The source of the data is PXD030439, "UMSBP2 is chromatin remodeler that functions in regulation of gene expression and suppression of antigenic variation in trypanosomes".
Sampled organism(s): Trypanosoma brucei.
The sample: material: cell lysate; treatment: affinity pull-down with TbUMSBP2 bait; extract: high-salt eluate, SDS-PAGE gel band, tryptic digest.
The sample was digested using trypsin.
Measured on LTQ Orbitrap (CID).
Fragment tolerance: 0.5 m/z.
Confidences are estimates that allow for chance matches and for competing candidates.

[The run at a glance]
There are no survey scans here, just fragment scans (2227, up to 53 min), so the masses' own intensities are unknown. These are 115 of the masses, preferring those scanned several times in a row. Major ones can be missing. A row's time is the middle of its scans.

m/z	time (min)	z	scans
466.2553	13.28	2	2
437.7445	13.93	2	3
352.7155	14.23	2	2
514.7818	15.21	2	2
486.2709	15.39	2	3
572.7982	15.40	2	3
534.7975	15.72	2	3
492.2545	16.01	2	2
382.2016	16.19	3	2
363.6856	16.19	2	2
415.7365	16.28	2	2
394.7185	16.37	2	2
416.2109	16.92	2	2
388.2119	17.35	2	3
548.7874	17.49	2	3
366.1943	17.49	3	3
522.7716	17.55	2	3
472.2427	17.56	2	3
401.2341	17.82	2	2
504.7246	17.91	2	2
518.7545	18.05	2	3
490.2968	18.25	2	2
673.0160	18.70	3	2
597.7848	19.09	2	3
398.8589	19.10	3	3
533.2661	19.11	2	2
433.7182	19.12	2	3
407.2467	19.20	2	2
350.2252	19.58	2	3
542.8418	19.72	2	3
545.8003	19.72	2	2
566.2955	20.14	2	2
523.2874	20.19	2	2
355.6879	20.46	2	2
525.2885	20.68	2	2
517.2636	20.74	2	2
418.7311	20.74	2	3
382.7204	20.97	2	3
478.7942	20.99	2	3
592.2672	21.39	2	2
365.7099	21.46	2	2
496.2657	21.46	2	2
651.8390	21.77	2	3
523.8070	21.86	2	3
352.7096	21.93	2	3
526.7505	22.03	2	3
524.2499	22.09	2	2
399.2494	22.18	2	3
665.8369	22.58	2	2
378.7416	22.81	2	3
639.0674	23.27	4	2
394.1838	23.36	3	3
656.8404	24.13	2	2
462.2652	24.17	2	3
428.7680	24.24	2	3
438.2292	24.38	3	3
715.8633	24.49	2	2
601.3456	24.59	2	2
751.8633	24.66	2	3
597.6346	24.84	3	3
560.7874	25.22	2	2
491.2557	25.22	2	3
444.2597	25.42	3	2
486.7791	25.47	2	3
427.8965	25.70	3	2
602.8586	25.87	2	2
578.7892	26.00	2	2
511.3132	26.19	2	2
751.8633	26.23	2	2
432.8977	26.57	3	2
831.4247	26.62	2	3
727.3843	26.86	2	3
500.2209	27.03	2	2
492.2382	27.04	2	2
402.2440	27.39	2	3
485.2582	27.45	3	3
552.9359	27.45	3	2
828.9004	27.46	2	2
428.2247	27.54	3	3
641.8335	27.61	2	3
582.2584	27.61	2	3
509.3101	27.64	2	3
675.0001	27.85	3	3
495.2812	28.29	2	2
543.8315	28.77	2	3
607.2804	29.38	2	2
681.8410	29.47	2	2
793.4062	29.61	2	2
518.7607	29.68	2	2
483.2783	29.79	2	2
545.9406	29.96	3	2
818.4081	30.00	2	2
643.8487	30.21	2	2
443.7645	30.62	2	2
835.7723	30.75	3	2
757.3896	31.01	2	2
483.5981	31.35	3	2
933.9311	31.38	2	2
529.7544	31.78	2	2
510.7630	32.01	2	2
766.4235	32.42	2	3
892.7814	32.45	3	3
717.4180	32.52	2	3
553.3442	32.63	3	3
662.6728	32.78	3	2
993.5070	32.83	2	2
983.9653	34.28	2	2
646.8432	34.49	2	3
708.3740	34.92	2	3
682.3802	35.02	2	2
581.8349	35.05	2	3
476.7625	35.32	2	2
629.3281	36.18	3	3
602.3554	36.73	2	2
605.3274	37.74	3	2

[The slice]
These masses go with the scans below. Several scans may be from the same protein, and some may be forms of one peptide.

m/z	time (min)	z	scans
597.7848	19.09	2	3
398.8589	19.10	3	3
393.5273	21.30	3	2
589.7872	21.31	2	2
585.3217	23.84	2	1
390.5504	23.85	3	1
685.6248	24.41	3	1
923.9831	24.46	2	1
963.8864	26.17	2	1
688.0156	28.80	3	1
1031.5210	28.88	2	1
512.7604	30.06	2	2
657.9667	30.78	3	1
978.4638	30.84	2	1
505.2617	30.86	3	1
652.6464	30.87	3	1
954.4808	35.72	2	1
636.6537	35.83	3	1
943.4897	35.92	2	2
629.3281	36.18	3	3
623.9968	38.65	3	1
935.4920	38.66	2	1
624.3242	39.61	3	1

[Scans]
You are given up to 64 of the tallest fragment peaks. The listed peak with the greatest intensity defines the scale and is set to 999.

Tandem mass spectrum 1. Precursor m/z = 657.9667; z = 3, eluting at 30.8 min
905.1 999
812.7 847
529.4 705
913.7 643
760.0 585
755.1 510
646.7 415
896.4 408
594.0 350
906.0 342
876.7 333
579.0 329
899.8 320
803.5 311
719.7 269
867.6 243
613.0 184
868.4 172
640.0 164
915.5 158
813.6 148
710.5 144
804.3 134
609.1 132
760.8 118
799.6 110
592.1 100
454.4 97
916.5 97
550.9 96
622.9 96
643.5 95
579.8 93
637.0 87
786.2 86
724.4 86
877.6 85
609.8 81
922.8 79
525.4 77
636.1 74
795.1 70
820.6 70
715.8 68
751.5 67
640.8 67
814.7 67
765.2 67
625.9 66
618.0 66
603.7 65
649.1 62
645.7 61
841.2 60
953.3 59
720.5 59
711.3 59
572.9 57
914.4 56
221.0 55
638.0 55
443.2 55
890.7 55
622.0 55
What each peak is: 454.4 is y(4), 525.4 is y(5) +A, 786.2 is y(8) +GGF, 915.5 is y(9) +E, 613.0 is y(12)++ +VGD[+37.9469], 719.7 is y(14)++ +VN, 755.1 is y(15)++ +A, 812.7 is y(16)++ +D, 876.7 is y(17)++ +Q, 905.1 is y(18)++ +G, 221.0 is b(2) +YG, 529.4 is b(10)++, 594.0 is b(11)++ +E, 724.4 is b(14)++ +GGF, 760.0 is b(15)++ +A, 913.7 is b(18)++ +PPI, 710.5 is y(14)-H2O++, 867.6 is y(17)-H2O++, 799.6 is b(16)-H2O++, 916.5 is y(9) M+1
Interpretation: YGQDAVNVGDEGGFAPPIK, carrying a calcium ion in place of two protons (+37.947 Da) at an undetermined site
Posterior probability: 0.90

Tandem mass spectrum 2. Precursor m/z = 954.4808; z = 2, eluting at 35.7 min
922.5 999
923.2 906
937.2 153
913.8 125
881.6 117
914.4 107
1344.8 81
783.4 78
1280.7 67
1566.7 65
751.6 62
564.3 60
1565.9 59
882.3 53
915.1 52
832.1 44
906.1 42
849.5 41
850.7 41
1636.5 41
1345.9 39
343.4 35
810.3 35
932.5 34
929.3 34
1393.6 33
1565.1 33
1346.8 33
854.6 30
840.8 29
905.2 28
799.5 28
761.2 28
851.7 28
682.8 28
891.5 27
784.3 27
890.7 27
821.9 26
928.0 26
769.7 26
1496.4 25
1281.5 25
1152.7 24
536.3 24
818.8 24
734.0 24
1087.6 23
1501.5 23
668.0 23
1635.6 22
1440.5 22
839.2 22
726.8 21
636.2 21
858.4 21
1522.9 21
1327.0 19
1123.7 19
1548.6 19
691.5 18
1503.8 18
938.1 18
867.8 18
What each peak is: 343.4 is y(3) +PVK, 1344.8 is y(11), 564.3 is b(6), 1087.6 is b(10), 1565.9 is b(14), 881.6 is b(16)++ +PV, 536.3 is a(6), 1345.9 is y(11) M+1, 1566.7 is b(14) M+1
Interpretation: HAGNALPFQEFM[+15.9949]IAPVK + a sodium ion in place of a proton (+21.982 Da) (site open)
Posterior probability: 0.35

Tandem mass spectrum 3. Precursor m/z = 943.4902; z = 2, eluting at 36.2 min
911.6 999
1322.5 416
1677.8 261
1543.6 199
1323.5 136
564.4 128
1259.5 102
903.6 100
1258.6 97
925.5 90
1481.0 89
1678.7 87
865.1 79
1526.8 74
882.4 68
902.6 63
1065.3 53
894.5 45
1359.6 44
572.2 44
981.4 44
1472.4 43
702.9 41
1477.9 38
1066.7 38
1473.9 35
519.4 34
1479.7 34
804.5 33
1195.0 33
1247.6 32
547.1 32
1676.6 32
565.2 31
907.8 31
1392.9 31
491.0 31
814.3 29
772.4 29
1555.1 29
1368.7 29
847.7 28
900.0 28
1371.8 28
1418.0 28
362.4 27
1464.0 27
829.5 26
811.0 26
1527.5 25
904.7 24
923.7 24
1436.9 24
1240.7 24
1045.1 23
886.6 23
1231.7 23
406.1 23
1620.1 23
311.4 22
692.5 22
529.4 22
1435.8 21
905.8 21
What each peak is: 1322.5 is y(11), 1435.8 is y(12) +L, 811.0 is y(14)++ +NA, 1677.8 is y(15) +G, 564.4 is b(6), 1065.3 is b(10), 1359.6 is b(12) +FM[+15.9949], 1543.6 is b(14) +IA, 804.5 is y(7)-NH3, 547.1 is b(6)-NH3, 565.2 is b(6) M+1, 1323.5 is y(11) M+1, 1436.9 is y(12) M+1, 1678.7 is y(15) M+1
Interpretation: HAGNALPFQEFM[+15.9949]IAPVK
Posterior probability: 0.99

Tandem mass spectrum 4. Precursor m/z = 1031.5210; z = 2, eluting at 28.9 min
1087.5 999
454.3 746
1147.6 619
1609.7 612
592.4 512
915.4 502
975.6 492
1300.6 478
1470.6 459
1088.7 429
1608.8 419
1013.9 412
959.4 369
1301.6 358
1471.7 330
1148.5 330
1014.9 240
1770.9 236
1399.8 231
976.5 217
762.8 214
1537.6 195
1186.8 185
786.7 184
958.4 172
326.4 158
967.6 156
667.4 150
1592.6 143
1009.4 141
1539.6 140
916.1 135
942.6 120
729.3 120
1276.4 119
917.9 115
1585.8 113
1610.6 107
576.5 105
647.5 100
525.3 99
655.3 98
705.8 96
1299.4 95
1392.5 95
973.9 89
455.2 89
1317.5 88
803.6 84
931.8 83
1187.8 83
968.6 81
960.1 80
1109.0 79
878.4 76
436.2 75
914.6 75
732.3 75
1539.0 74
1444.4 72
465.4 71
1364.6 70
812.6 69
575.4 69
Compared with scan 1, the neutral mass is about 90.15 Da heavier. Recurring here: scan 1's y(4), y(5) and y(9).
What each peak is: 454.3 is y(4), 525.3 is y(5) +A, 729.3 is y(7) +GF, 915.4 is y(9) +EG, 1087.5 is y(11) +GD, 1186.8 is y(12) +V, 1300.6 is y(13) +N, 1399.8 is y(14) +V, 1470.6 is y(15) +A, 1585.8 is y(16) +D, 1770.9 is y(18) +GQ, 967.6 is y(19)++ +Y, 592.4 is b(5), 975.6 is b(9), 1147.6 is b(11) +GD, 1276.4 is b(12) +E, 667.4 is b(13)++ +G, 1537.6 is b(15) +GF, 1608.8 is b(16) +A, 436.2 is y(4)-H2O, 655.3 is y(6)-NH3, 575.4 is b(5)-NH3, 958.4 is b(9)-NH3, 455.2 is y(4) M+1, 976.5 is b(9) M+1, 1088.7 is y(11) M+1, 1148.5 is b(11) M+1, 1187.8 is y(12) M+1, 1301.6 is y(13) M+1, 1471.7 is y(15) M+1
Interpretation: KYGQDAVNVGDEGGFAPPIK
Posterior probability: 0.99

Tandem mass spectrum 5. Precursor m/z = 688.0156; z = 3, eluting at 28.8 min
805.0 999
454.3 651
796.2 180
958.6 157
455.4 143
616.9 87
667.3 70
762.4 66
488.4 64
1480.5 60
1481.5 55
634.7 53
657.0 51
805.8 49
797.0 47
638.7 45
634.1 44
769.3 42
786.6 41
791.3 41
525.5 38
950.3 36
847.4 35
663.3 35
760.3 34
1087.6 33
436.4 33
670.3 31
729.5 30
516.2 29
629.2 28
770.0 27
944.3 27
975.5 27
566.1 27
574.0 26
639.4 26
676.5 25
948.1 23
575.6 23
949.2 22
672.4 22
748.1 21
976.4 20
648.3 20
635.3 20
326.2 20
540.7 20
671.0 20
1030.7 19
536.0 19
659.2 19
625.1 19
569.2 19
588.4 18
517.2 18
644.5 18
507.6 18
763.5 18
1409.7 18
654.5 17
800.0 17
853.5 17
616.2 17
The same neutral mass as scan 4, at another charge and at about the same time. The peaks in common include scan 4's b(9), b(13)++, y(4), y(7) and y(11).
What each peak is: 454.3 is y(4), 672.4 is y(6) +FA, 729.5 is y(7) +G, 1087.6 is y(11), 663.3 is b(6), 762.4 is b(7) +V, 975.5 is b(9) +NV, 488.4 is b(9)++, 638.7 is b(12)++ +GDE, 667.3 is b(13)++ +G, 769.3 is b(15)++ +GF, 805.0 is b(16)++ +A, 436.4 is y(4)-H2O, 796.2 is b(16)-H2O++ or b(16)-NH3++, 958.6 is b(19)++ or y(19)-H2O++, 455.4 is y(4) M+1, 763.5 is b(7) M+1, 976.4 is b(9) M+1
Interpretation: KYGQDAVNVGDEGGFAPPIK
Posterior probability: 0.99

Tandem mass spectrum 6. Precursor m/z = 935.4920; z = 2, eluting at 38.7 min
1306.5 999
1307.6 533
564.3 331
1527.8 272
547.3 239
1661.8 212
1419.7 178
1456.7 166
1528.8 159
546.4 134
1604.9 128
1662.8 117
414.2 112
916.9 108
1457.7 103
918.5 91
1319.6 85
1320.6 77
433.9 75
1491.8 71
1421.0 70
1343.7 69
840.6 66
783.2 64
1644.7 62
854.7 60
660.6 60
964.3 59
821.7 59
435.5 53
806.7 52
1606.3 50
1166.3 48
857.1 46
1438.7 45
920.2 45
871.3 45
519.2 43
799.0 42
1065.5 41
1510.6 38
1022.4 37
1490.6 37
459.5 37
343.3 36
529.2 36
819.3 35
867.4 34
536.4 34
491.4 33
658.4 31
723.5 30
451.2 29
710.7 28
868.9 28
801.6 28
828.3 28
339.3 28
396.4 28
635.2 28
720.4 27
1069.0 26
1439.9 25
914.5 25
Compared with scan 3, the neutral mass is about 16.00 Da lighter. Recurring here: scan 3's b(6) and b(10). Moved by the same mass: that scan's b(12) to 1343.7, b(14) to 1527.8, y(11) to 1306.5, y(12) to 1419.7, y(15) to 1661.8.
What each peak is: 343.3 is y(3) +PVK, 414.2 is y(4) +A, 658.4 is y(6) +MI, 1306.5 is y(11), 1419.7 is y(12) +L, 1604.9 is y(14) +NA, 1661.8 is y(15) +G, 451.2 is b(5), 564.3 is b(6) +L, 1065.5 is b(10), 1343.7 is b(12) +FM, 1456.7 is b(13) +I, 1527.8 is b(14) +A, 396.4 is y(4)-H2O, 546.4 is b(6)-H2O, 547.3 is b(6)-NH3, 918.5 is b(9)-H2O, 1438.7 is b(13)-H2O, 1510.6 is b(14)-NH3, 536.4 is a(6), 1307.6 is y(11) M+1, 1439.9 is b(13)-H2O M+1, 1457.7 is b(13) M+1, 1528.8 is b(14) M+1, 1662.8 is y(15) M+1
Interpretation: HAGNALPFQEFMIAPVK
Posterior probability: 0.99

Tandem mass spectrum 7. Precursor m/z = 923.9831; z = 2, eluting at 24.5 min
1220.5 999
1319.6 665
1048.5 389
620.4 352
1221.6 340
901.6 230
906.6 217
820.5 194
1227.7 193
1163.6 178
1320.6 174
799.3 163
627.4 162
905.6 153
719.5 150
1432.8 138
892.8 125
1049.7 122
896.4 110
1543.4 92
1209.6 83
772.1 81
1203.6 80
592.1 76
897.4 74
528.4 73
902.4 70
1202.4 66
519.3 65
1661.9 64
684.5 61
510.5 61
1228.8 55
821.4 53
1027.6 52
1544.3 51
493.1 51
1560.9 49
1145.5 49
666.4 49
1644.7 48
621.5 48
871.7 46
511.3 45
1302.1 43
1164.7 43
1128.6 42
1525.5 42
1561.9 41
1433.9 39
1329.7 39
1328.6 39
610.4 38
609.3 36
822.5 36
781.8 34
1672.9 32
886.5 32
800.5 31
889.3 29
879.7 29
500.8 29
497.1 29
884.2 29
What each peak is: 519.3 is y(4), 620.4 is y(5) +T, 719.5 is y(6) +V, 820.5 is y(7) +T, 1048.5 is y(9) +DL, 1163.6 is y(10) +D, 1220.5 is y(11) +G, 1319.6 is y(12) +V, 1432.8 is y(13) +I, 1560.9 is y(14) +Q, 1661.9 is y(15) +T, 528.4 is b(5), 627.4 is b(6) +V, 684.5 is b(7) +G, 799.3 is b(8) +D, 1027.6 is b(10) +DL, 1128.6 is b(11) +T, 1227.7 is b(12) +V, 1328.6 is b(13) +T, 1672.9 is b(16) +NTE, 1145.5 is y(10)-H2O, 1203.6 is y(11)-NH3, 772.1 is y(14)-H2O++, 510.5 is b(5)-H2O, 609.3 is b(6)-H2O, 610.4 is b(6)-NH3, 666.4 is b(7)-H2O, 896.4 is b(9)-H2O, 1209.6 is b(12)-H2O, 621.5 is y(5) M+1, 800.5 is b(8) M+1, 821.4 is y(7) M+1, 1049.7 is y(9) M+1, 1164.7 is y(10) M+1, 1221.6 is y(11) M+1, 1228.8 is b(12) M+1, 1320.6 is y(12) M+1, 1329.7 is b(13) M+1, 1433.9 is y(13) M+1, 1561.9 is y(14) M+1
Interpretation: GKTQIVGDDLTVTNTER
Posterior probability: 0.99

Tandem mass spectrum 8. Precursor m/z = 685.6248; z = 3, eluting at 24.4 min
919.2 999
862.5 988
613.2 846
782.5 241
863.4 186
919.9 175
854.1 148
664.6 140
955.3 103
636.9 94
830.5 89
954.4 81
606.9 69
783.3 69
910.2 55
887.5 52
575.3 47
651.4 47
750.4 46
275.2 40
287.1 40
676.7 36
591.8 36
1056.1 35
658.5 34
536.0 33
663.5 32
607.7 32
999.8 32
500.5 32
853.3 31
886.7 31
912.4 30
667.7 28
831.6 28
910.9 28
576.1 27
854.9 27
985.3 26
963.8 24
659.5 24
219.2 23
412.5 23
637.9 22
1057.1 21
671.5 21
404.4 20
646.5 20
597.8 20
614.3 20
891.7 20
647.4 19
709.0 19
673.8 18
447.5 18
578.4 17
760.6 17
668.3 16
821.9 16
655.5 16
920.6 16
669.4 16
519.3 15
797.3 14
What each peak is: 275.2 is y(2) +KK, 404.4 is y(3) +E, 912.4 is y(7), 500.5 is y(8)++ +S, 536.0 is y(9)++ +A, 651.4 is y(11)++ +C[+57.0215]A, 782.5 is y(13)++ +M[+15.9949]D, 862.5 is y(14)++ +C[+57.0215], 919.2 is y(15)++ +I, 613.2 is y(15)+++, 954.4 is y(16)++ +A, 219.2 is b(2) +FA, 985.3 is b(8), 955.3 is b(16)++, 636.9 is b(11)++ or y(16)+++
Interpretation: FAIC[+57.0215]M[+15.9949]DC[+57.0215]AASETYDEKK
Posterior probability: 0.99

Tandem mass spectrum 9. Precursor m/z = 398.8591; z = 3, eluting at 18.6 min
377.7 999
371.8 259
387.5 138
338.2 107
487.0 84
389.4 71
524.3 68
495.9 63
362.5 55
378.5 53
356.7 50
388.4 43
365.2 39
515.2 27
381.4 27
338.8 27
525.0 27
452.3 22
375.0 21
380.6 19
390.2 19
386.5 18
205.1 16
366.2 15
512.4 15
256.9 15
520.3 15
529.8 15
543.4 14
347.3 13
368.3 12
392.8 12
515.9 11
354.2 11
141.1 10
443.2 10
What each peak is: 338.2 is y(5)++, 387.5 is y(6)++ +V, 452.3 is y(7)++ +E, 495.9 is y(8)++ +S, 524.3 is y(9)++ +G, 487.0 is y(8)-H2O++
Interpretation: M[+15.9949]GSEVYHSLR
Posterior probability: 0.99

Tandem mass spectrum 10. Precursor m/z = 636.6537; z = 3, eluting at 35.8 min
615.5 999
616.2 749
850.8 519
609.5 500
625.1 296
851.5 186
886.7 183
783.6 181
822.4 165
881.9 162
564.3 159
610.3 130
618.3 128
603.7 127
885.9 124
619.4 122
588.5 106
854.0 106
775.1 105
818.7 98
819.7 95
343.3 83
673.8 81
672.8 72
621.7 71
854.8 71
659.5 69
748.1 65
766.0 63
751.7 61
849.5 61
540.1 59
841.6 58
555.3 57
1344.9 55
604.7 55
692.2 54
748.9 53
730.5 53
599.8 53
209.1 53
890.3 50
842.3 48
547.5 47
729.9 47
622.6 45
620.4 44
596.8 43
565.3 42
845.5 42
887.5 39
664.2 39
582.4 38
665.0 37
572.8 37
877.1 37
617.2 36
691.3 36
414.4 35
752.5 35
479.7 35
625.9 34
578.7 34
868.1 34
What each peak is: no ion series assigned
Interpretation: no peptide assigned

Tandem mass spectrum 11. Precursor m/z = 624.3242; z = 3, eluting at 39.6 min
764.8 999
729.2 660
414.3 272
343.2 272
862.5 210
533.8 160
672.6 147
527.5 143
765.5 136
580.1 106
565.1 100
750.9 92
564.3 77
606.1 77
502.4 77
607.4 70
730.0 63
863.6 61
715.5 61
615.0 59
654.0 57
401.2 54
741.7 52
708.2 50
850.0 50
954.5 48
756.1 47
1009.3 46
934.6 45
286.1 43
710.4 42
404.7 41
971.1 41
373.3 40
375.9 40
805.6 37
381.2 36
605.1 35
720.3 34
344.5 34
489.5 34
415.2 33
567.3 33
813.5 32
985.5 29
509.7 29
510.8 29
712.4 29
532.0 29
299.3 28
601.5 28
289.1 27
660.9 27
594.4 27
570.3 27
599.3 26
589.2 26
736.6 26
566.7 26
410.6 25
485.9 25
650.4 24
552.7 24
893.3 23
What each peak is: 343.2 is y(3) +PVK, 414.3 is y(4) +A, 527.5 is y(5) +I, 934.6 is y(8) +EFM, 654.0 is y(11)++ +PFQ, 710.4 is y(12)++ +L, 381.2 is b(4), 565.1 is b(6) +AL, 533.8 is b(10)++, 672.6 is b(12)++ +FM, 729.2 is b(13)++ +I, 764.8 is b(14)++ +A, 415.2 is y(4) M+1
Interpretation: HAGN[+0.9840]ALPFQEFMIAPVK
Posterior probability: 0.90

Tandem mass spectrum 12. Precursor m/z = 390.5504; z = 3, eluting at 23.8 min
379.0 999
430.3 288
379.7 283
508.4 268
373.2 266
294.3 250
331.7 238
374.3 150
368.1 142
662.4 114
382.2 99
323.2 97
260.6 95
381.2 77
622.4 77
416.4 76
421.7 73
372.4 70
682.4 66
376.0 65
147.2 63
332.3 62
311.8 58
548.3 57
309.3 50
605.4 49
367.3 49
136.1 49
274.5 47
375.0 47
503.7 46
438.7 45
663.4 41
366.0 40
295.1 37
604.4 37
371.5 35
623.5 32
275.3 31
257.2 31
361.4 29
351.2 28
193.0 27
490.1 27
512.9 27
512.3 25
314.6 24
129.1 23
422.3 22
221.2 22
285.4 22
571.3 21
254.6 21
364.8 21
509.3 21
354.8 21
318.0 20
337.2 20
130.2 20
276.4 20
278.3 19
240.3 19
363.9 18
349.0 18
What each peak is: 147.2 is y(1) +K, 294.3 is y(2) +F, 508.4 is y(4) +LT, 622.4 is y(5) +N, 257.2 is b(2) +KQ, 548.3 is b(4) +QY, 662.4 is b(5) +N, 331.7 is b(5)++, 438.7 is b(7)++ +LT, 136.1 is imm Y, 509.3 is y(4) M+1, 623.5 is y(5) M+1, 663.4 is b(5) M+1
Interpretation: KQQYNLTFK
Posterior probability: 0.98

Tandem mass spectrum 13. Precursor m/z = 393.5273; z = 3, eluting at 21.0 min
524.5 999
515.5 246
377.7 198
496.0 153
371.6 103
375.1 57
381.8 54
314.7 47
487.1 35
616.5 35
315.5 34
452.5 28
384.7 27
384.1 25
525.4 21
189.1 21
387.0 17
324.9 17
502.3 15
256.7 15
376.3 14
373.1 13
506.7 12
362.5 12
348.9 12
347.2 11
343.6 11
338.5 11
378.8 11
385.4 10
Against scan 9, this peptide measures about 16.00 Da lighter. Shared peaks include scan 9's y(7)++, y(8)++ and y(9)++.
What each peak is: 375.1 is y(3) +SLR, 452.5 is y(7)++, 496.0 is y(8)++ +S, 524.5 is y(9)++ +G, 189.1 is b(2) +MG, 515.5 is y(9)-H2O++, 376.3 is y(3) M+1
Interpretation: MGSEVYHSLR
Posterior probability: 0.99

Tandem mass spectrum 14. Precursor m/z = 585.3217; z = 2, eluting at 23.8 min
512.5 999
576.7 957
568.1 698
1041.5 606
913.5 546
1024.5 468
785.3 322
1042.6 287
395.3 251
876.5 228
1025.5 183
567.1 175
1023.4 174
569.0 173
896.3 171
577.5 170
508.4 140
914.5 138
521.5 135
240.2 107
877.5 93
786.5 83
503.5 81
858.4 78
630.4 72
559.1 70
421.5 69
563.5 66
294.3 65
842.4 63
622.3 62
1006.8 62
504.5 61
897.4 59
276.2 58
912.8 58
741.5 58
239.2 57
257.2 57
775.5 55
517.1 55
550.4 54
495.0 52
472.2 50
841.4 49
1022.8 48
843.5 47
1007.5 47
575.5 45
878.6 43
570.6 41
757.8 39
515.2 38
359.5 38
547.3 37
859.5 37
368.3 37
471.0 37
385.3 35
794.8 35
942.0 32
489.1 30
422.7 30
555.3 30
Same neutral mass as scan 12, at another charge and at about the same time. Shared peaks include scan 12's b(2), y(2), y(4) and y(5).
What each peak is: 294.3 is y(2) +FK, 395.3 is y(3) +T, 508.4 is y(4) +L, 622.3 is y(5) +N, 785.3 is y(6) +Y, 913.5 is y(7) +Q, 1041.5 is y(8) +Q, 521.5 is y(8)++, 257.2 is b(2) +KQ, 385.3 is b(3) +Q, 775.5 is b(6) +YNL, 876.5 is b(7) +T, 1023.4 is b(8) +F, 276.2 is y(2)-H2O, 896.3 is y(7)-NH3, 1024.5 is y(8)-NH3, 239.2 is b(2)-H2O, 240.2 is b(2)-NH3, 858.4 is b(7)-H2O, 512.5 is b(8)++ or y(8)-H2O++, 576.7 is precursor-H2O++, 786.5 is y(6) M+1, 877.5 is b(7) M+1, 897.4 is y(7)-NH3 M+1, 914.5 is y(7) M+1, 1025.5 is y(8)-NH3 M+1, 1042.6 is y(8) M+1
Interpretation: KQQYNLTFK
Posterior probability: 0.99

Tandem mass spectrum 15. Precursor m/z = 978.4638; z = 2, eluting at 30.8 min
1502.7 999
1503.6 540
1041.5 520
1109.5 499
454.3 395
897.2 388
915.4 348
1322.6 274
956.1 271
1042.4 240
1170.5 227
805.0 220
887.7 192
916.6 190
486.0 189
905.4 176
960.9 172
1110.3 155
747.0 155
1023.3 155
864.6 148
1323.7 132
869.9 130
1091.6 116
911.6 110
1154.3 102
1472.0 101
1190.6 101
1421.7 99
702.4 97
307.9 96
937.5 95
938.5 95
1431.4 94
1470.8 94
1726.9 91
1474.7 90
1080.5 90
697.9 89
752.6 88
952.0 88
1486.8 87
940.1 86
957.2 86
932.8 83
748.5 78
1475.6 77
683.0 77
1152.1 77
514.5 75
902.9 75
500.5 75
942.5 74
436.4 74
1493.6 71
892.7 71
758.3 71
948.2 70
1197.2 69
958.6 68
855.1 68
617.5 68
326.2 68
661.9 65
Compared with scan 1, the neutral mass is about 15.97 Da lighter. The peaks in common include that scan's y(4) and y(9). Shifted by that mass, divided by the ion's charge: scan 1's y(15)++ to 747.0, y(18)++ to 897.2.
What each peak is: 454.3 is y(4), 915.4 is y(9), 1109.5 is y(11) +GD[+21.9819], 1322.6 is y(13) +NV, 661.9 is y(13)++, 1421.7 is y(14) +V, 747.0 is y(15)++ +A, 897.2 is y(18)++ +GQD, 748.5 is b(7), 1041.5 is b(10) +VGD[+21.9819], 1170.5 is b(11) +E, 1431.4 is b(14) +GGF, 1502.7 is b(15) +A, 1091.6 is y(11)-H2O, 1190.6 is y(12)-H2O, 702.4 is y(14)-H2O++, 617.5 is b(6)-NH3, 1023.3 is b(10)-H2O, 1474.7 is y(15)-H2O or a(15), 1042.4 is b(10) M+1, 1110.3 is y(11) M+1, 1323.7 is y(13) M+1, 1503.6 is b(15) M+1
Interpretation: YGQDAVNVGDEGGFAPPIK with a sodium ion in place of a proton (+21.982 Da) (unlocalised)
Posterior probability: 0.90

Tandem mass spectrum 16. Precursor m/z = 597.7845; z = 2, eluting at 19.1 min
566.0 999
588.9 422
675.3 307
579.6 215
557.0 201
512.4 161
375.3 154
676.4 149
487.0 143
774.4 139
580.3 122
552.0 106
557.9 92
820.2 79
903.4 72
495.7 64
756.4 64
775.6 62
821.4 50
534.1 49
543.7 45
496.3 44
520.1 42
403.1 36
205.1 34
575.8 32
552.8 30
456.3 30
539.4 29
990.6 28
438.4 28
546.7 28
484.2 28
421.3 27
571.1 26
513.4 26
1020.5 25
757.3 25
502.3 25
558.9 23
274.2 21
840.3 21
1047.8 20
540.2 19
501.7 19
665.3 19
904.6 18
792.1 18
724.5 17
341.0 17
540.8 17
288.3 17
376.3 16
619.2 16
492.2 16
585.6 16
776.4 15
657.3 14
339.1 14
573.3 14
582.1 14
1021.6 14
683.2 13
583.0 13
What each peak is: 375.3 is y(3) +SLR, 512.4 is y(4) +H, 675.3 is y(5) +Y, 774.4 is y(6) +V, 903.4 is y(7) +E, 990.6 is y(8) +S, 205.1 is b(2) +M[+15.9949]G, 421.3 is b(4) +SE, 520.1 is b(5) +V, 820.2 is b(7) +YH, 1020.5 is b(9) +SL, 756.4 is y(6)-H2O, 487.0 is y(8)-H2O++, 274.2 is b(3)-H2O, 403.1 is b(4)-H2O, 588.9 is precursor-H2O++, 376.3 is y(3) M+1, 513.4 is y(4) M+1, 676.4 is y(5) M+1, 775.6 is y(6) M+1, 821.4 is b(7) M+1, 904.6 is y(7) M+1, 1021.6 is b(9) M+1
Interpretation: M[+15.9949]GSEVYHSLR
Posterior probability: 0.99

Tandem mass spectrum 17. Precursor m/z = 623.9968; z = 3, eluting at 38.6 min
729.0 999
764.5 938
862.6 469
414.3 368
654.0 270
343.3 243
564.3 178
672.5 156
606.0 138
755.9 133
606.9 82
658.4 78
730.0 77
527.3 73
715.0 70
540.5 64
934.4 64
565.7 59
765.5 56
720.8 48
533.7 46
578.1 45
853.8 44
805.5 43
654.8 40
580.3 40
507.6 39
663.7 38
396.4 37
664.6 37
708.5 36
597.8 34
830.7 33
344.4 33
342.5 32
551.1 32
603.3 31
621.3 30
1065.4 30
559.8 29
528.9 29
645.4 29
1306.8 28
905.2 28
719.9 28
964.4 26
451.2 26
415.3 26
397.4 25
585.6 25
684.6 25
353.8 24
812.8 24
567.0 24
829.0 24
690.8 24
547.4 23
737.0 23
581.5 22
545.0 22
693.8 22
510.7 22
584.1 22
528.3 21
Same neutral mass as scan 6, at another charge and at about the same time. The peaks in common include that scan's b(5), b(6), y(3), y(4), y(6) and y(11).
What each peak is: 343.3 is y(3) +PVK, 414.3 is y(4) +A, 527.3 is y(5) +I, 658.4 is y(6) +M, 805.5 is y(7) +F, 1306.8 is y(11), 654.0 is y(11)++, 451.2 is b(5), 564.3 is b(6) +L, 672.5 is b(12)++, 729.0 is b(13)++ +I, 764.5 is b(14)++ +A, 862.6 is b(16)++ +PV, 415.3 is y(4) M+1, 528.3 is y(5) M+1
Interpretation: HAGNALPFQEFMIAPVK
Posterior probability: 0.99

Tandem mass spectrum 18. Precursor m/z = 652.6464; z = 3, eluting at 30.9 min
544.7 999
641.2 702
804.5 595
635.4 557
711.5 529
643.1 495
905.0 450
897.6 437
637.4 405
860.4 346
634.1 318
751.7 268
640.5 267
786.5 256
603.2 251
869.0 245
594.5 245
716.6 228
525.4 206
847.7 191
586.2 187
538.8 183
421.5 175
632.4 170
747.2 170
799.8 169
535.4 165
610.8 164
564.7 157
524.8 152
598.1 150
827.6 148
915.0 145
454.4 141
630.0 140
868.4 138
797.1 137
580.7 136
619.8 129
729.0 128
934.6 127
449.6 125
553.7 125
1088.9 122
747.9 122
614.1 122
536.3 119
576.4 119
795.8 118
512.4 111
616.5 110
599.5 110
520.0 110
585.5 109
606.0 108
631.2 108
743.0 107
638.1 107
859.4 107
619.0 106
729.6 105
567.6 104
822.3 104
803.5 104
Against scan 1, this peptide measures about 15.96 Da lighter. Shared peaks include scan 1's y(4), y(5) and y(8). Moved by the same mass, divided by the ion's charge: that scan's b(14)++ to 716.6, y(15)++ to 747.2, y(16)++ to 804.5.
What each peak is: 454.4 is y(4), 525.4 is y(5) +A, 729.6 is y(7) +GF, 786.5 is y(8) +G, 747.2 is y(15)++, 804.5 is y(16)++ +D, 535.4 is b(5), 643.1 is b(13)++, 716.6 is b(14)++ +F, 634.1 is b(13)-H2O++ or b(6), 711.5 is y(14)++ or y(7)-H2O
Interpretation: YGQDAVNVGDEGGFAPPIK and a sodium ion in place of a proton (+21.982 Da), position not fixed by the fragments
Posterior probability: 0.90

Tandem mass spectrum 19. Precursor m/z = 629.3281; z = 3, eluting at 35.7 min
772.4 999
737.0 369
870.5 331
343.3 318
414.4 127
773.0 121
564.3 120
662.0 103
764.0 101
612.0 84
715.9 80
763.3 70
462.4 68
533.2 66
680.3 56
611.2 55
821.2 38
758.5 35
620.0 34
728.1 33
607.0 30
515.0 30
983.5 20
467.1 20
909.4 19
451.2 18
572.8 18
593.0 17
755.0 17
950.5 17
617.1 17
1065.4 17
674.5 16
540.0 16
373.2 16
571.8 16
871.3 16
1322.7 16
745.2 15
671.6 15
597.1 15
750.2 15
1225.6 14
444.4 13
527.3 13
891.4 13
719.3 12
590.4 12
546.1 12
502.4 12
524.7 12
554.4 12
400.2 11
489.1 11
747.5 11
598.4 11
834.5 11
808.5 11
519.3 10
Compared with scan 6, the neutral mass is about 15.99 Da heavier. The peaks in common include that scan's b(6), y(3) and y(4).
What each peak is: 343.3 is y(3) +PVK, 414.4 is y(4) +A, 662.0 is y(11)++, 564.3 is b(6), 533.2 is b(10)++, 607.0 is b(11)++ +F, 680.3 is b(12)++ +M[+15.9949], 737.0 is b(13)++ +I, 772.4 is b(14)++ +A, 870.5 is b(16)++ +PV, 728.1 is b(13)-H2O++, 763.3 is b(14)-H2O++
Interpretation: HAGNALPFQEFM[+15.9949]IAPVK
Posterior probability: 0.99

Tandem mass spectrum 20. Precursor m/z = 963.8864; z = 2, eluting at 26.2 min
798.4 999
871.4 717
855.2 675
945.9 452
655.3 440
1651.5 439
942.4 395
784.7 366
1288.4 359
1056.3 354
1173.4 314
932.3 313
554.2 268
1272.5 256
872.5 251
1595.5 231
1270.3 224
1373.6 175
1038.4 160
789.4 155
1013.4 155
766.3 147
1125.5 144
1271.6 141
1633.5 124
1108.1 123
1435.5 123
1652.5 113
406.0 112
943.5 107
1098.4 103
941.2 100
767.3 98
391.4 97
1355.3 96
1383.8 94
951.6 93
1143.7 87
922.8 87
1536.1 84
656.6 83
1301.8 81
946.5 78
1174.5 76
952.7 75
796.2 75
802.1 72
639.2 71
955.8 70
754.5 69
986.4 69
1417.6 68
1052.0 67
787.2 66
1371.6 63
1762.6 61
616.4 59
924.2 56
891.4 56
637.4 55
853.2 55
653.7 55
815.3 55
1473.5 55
What each peak is: 391.4 is y(3) +DEK, 554.2 is y(4) +Y, 655.3 is y(5) +T, 871.4 is y(7) +SE, 942.4 is y(8) +A, 1013.4 is y(9) +A, 1173.4 is y(10) +C[+57.0215], 1288.4 is y(11) +D, 1435.5 is y(12) +M[+15.9949], 1595.5 is y(13) +C[+57.0215], 798.4 is y(13)++, 855.2 is y(14)++ +I, 639.2 is b(5), 754.5 is b(6) +D, 1056.3 is b(9) +C[+57.0215]AA, 1272.5 is b(11) +SE, 1373.6 is b(12) +T, 1651.5 is b(14) +YD, 637.4 is y(5)-H2O, 766.3 is y(6)-H2O, 853.2 is y(7)-H2O, 924.2 is y(8)-H2O, 1270.3 is y(11)-H2O, 1417.6 is y(12)-H2O, 789.4 is y(13)-H2O++, 1038.4 is b(9)-H2O, 1125.5 is b(10)-H2O, 1355.3 is b(12)-H2O, 1633.5 is b(14)-H2O, 872.5 is y(7) M+1, 943.5 is y(8) M+1, 1174.5 is y(10) M+1, 1652.5 is b(14) M+1
Interpretation: FAIC[+57.0215]M[+15.9949]DC[+57.0215]AASETYDEK
Posterior probability: 0.99

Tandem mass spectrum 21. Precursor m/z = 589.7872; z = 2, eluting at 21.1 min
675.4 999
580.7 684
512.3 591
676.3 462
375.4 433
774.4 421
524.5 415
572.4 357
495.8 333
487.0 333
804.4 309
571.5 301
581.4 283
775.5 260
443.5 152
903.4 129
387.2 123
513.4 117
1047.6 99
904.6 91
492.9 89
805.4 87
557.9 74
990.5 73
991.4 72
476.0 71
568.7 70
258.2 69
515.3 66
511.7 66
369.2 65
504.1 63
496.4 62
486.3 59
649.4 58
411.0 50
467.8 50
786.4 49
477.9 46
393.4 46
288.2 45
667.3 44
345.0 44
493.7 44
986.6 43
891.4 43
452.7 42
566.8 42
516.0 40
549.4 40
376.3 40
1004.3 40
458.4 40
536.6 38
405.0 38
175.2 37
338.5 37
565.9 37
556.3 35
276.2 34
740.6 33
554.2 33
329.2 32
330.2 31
The same neutral mass as scan 13, at another charge and at about the same time. Shared peaks include scan 13's y(3), y(8)++ and y(9)++.
What each peak is: 175.2 is y(1) +R, 288.2 is y(2) +L, 375.4 is y(3) +S, 512.3 is y(4) +H, 675.4 is y(5) +Y, 774.4 is y(6) +V, 903.4 is y(7) +E, 990.5 is y(8) +S, 495.8 is y(8)++, 1047.6 is y(9) +G, 524.5 is y(9)++, 276.2 is b(3) +MGS, 405.0 is b(4) +E, 504.1 is b(5) +V, 667.3 is b(6) +Y, 804.4 is b(7) +H, 891.4 is b(8) +S, 1004.3 is b(9) +L, 443.5 is y(7)-H2O++, 258.2 is b(3)-H2O, 387.2 is b(4)-H2O, 486.3 is b(5)-H2O, 649.4 is b(6)-H2O, 786.4 is b(7)-H2O, 580.7 is precursor-H2O++, 376.3 is y(3) M+1, 513.4 is y(4) M+1, 676.3 is y(5) M+1, 775.5 is y(6) M+1, 805.4 is b(7) M+1, 904.6 is y(7) M+1
Interpretation: MGSEVYHSLR
Posterior probability: 0.99

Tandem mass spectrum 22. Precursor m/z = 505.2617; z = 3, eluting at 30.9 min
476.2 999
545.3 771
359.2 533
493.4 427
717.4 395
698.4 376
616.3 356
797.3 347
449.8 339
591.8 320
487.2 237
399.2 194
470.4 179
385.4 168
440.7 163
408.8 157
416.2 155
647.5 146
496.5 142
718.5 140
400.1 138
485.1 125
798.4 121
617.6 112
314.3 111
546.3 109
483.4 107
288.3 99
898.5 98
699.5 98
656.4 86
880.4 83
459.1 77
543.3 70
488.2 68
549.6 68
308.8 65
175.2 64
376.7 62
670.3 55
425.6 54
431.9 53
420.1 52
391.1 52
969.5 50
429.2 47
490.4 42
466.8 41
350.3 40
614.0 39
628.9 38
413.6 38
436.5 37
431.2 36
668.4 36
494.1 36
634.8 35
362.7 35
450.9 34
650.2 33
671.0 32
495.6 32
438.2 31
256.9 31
What each peak is: 175.2 is y(1) +R, 288.3 is y(2) +L, 416.2 is y(3) +Q, 545.3 is y(4) +E, 616.3 is y(5) +A, 308.8 is y(5)++, 717.4 is y(6) +T, 359.2 is y(6)++, 408.8 is y(7)++ +V, 698.4 is b(6), 797.3 is b(7) +V, 898.5 is b(8) +T, 449.8 is b(8)++, 969.5 is b(9) +A, 485.1 is b(9)++, 591.8 is y(10)-H2O++, 656.4 is y(11)-H2O++, 880.4 is b(8)-H2O, 440.7 is b(8)-H2O++, 476.2 is b(9)-H2O++, 399.2 is b(7)++ or y(3)-NH3, 546.3 is y(4) M+1, 699.5 is b(6) M+1, 718.5 is y(6) M+1, 798.4 is b(7) M+1
Interpretation: SPEPTWVTAEQLR
Posterior probability: 0.99

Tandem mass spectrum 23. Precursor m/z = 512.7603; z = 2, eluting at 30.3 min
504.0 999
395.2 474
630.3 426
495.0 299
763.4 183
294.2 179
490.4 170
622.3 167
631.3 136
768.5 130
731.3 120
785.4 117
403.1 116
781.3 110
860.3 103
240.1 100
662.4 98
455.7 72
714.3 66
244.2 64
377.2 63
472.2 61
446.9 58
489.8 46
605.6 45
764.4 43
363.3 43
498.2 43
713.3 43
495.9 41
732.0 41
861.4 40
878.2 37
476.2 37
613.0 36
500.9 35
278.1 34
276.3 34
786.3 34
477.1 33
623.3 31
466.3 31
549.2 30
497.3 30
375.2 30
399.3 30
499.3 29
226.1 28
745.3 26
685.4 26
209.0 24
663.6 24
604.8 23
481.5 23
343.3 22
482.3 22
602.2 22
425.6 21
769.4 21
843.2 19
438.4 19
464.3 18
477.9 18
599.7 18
Compared with scan 14, the neutral mass is about 145.12 Da lighter. Shared peaks include scan 14's y(2), y(3), y(5) and y(6). Moved by the same mass: that scan's b(3) to 240.1 (b(2) here), b(6) to 630.3 (b(5) here), b(7) to 731.3 (b(6) here).
What each peak is: 294.2 is y(2) +FK, 395.2 is y(3) +T, 622.3 is y(5) +NL, 785.4 is y(6) +Y, 240.1 is b(2) +[-17.0265]-QQ, 403.1 is b(3) +Y, 630.3 is b(5) +NL, 731.3 is b(6) +T, 377.2 is y(3)-H2O, 768.5 is y(6)-NH3, 713.3 is b(6)-H2O, 714.3 is b(6)-NH3, 860.3 is b(7)-H2O, 375.2 is a(3), 504.0 is precursor-H2O++, 623.3 is y(5) M+1, 631.3 is b(5) M+1, 769.4 is y(6)-NH3 M+1, 786.3 is y(6) M+1
Interpretation: [-17.0265]-QQYNLTFK
Posterior probability: 0.98

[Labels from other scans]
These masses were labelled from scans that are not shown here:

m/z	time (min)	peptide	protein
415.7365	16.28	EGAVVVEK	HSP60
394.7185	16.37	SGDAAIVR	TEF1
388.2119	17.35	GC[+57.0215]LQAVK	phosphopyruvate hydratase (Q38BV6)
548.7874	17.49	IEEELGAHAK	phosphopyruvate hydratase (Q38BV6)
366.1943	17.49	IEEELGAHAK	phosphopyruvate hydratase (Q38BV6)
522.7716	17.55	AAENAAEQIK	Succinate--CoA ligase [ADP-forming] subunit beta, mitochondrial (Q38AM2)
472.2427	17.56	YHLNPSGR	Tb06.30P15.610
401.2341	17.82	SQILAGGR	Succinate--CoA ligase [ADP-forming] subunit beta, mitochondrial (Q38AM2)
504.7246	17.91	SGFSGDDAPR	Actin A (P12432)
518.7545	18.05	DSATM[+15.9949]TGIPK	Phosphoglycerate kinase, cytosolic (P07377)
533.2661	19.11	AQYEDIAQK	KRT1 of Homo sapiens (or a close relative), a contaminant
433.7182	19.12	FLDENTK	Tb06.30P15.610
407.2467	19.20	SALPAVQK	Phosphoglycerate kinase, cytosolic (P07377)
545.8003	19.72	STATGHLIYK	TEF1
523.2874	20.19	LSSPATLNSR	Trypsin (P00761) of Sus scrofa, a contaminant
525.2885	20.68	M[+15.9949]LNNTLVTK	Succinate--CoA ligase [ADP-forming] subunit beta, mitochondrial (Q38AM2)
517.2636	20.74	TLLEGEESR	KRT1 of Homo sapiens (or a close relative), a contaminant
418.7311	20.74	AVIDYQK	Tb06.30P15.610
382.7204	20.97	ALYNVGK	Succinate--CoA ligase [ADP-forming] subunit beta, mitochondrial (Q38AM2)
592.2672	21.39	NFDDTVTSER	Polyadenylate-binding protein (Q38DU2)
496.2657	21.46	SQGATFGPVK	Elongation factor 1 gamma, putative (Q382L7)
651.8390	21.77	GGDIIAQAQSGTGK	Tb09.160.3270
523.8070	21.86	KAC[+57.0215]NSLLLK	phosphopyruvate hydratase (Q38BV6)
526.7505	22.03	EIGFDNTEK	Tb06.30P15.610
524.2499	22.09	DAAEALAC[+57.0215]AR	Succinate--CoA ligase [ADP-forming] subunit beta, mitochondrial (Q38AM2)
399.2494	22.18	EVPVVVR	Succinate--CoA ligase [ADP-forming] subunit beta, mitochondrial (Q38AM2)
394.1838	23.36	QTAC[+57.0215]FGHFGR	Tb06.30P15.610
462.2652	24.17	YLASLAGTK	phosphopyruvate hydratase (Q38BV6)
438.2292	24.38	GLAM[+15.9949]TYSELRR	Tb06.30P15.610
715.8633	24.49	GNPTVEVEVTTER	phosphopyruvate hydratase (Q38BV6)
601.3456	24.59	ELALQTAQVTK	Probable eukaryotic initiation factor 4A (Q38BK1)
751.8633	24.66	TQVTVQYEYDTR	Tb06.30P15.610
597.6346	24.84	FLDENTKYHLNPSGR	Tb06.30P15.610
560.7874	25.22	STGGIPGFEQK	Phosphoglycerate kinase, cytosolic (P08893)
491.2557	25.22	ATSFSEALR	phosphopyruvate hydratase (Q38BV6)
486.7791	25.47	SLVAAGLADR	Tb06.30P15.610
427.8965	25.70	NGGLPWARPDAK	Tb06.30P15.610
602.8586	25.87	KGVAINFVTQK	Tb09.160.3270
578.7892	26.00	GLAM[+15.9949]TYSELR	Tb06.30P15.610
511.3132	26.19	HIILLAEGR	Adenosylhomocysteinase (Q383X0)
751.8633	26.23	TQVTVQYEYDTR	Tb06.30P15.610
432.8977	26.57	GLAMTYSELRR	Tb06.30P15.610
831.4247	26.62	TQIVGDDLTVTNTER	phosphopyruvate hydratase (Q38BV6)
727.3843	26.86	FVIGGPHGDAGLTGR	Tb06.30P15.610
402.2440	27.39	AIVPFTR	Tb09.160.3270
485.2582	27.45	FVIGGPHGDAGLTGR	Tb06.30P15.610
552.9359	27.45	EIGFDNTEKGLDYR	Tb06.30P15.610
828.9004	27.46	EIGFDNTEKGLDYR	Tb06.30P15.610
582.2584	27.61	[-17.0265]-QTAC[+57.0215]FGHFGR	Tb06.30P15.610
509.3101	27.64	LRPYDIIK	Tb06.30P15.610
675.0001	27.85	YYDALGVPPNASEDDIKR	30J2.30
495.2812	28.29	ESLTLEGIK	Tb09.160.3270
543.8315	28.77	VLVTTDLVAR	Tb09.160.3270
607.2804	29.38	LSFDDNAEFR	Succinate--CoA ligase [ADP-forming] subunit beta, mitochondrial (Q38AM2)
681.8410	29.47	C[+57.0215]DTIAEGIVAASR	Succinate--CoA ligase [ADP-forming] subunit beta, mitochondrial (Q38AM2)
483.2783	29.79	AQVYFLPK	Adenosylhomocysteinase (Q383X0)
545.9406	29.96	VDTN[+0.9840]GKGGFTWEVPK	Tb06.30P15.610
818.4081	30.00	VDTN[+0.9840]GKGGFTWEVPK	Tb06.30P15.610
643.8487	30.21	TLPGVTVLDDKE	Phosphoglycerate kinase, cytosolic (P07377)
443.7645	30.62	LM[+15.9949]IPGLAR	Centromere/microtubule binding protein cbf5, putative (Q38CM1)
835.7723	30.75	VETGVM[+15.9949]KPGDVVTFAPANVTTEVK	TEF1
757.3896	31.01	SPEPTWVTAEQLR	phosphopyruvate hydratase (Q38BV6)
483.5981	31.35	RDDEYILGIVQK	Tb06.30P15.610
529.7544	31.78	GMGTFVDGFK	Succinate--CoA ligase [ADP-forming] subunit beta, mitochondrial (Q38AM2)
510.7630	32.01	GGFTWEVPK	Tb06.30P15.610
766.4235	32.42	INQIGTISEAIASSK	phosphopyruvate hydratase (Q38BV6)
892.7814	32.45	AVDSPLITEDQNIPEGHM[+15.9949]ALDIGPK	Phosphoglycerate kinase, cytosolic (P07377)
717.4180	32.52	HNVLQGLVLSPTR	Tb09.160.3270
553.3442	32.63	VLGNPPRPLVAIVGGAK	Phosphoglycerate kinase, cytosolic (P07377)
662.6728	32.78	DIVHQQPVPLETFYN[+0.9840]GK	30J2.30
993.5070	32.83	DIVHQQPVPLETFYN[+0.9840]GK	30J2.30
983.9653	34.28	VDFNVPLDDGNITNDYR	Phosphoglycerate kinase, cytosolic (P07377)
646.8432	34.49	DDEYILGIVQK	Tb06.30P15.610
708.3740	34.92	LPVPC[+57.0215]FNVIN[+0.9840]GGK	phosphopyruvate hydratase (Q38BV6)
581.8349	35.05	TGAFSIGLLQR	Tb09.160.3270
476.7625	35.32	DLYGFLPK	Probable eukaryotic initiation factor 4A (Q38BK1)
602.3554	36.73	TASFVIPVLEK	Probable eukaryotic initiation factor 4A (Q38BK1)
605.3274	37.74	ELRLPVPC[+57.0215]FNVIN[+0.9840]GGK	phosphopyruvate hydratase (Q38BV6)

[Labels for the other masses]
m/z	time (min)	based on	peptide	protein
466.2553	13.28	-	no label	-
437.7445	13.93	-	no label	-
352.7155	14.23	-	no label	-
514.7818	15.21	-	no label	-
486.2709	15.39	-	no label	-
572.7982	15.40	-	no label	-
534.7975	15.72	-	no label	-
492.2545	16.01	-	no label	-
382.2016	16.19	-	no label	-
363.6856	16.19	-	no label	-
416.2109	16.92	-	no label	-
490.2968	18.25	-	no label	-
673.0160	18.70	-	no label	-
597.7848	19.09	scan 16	M[+15.9949]GSEVYHSLR	phosphopyruvate hydratase (Q38BV6)
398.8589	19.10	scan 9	M[+15.9949]GSEVYHSLR	phosphopyruvate hydratase (Q38BV6)
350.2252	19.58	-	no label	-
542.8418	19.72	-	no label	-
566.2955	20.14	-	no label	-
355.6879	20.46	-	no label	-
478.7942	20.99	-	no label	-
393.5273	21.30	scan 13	MGSEVYHSLR	phosphopyruvate hydratase (Q38BV6)
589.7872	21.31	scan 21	MGSEVYHSLR	phosphopyruvate hydratase (Q38BV6)
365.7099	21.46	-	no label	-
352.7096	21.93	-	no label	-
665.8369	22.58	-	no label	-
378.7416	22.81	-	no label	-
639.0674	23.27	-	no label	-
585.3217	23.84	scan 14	KQQYNLTFK	phosphopyruvate hydratase (Q38BV6)
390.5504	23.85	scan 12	KQQYNLTFK	phosphopyruvate hydratase (Q38BV6)
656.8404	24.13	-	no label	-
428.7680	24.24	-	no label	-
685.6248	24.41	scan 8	FAIC[+57.0215]M[+15.9949]DC[+57.0215]AASETYDEKK	phosphopyruvate hydratase (Q38BV6)
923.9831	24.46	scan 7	GKTQIVGDDLTVTNTER	phosphopyruvate hydratase (Q38BV6)
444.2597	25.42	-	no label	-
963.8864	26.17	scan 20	FAIC[+57.0215]M[+15.9949]DC[+57.0215]AASETYDEK	phosphopyruvate hydratase (Q38BV6)
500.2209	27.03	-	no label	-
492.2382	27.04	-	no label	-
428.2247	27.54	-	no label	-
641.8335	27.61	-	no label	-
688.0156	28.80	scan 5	KYGQDAVNVGDEGGFAPPIK	phosphopyruvate hydratase (Q38BV6)
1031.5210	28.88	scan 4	KYGQDAVNVGDEGGFAPPIK	phosphopyruvate hydratase (Q38BV6)
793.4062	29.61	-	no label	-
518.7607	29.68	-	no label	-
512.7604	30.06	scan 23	[-17.0265]-QQYNLTFK	phosphopyruvate hydratase (Q38BV6)
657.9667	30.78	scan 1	YGQDAVNVGDEGGFAPPIK with a calcium ion in place of two protons (+37.947 Da) (unlocalised)	phosphopyruvate hydratase (Q38BV6)
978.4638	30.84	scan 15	YGQDAVNVGDEGGFAPPIK plus a sodium ion in place of a proton (+21.982 Da), site not determined	phosphopyruvate hydratase (Q38BV6)
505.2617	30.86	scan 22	SPEPTWVTAEQLR	phosphopyruvate hydratase (Q38BV6)
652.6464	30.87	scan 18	YGQDAVNVGDEGGFAPPIK and a sodium ion in place of a proton (+21.982 Da), position not fixed by the fragments	phosphopyruvate hydratase (Q38BV6)
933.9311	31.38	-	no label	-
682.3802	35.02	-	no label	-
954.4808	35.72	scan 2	HAGNALPFQEFM[+15.9949]IAPVK and a sodium ion in place of a proton (+21.982 Da), position not fixed by the fragments (only a guess)	phosphopyruvate hydratase (Q38BV6), if the peptide is right
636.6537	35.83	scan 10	no label	-
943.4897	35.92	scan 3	HAGNALPFQEFM[+15.9949]IAPVK	phosphopyruvate hydratase (Q38BV6)
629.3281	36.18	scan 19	HAGNALPFQEFM[+15.9949]IAPVK	phosphopyruvate hydratase (Q38BV6)
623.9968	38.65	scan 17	HAGNALPFQEFMIAPVK	phosphopyruvate hydratase (Q38BV6)
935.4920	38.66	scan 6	HAGNALPFQEFMIAPVK	phosphopyruvate hydratase (Q38BV6)
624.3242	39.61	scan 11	HAGN[+0.9840]ALPFQEFMIAPVK	phosphopyruvate hydratase (Q38BV6)

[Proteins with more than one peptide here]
- Scans 1, 3, 4, 5, 6, 7, 8, 9, 11, 12, 13, 14, 15, 16, 17, 18, 19, 20, 21, 22 and 23: 10 peptides of phosphopyruvate hydratase (Tb10.70.4740, Q38BV6). These scans cover residues 156-172, 182-191, 197-216, 238-275 and 311-327 of its 429 residues. Scan 2 may belong here too.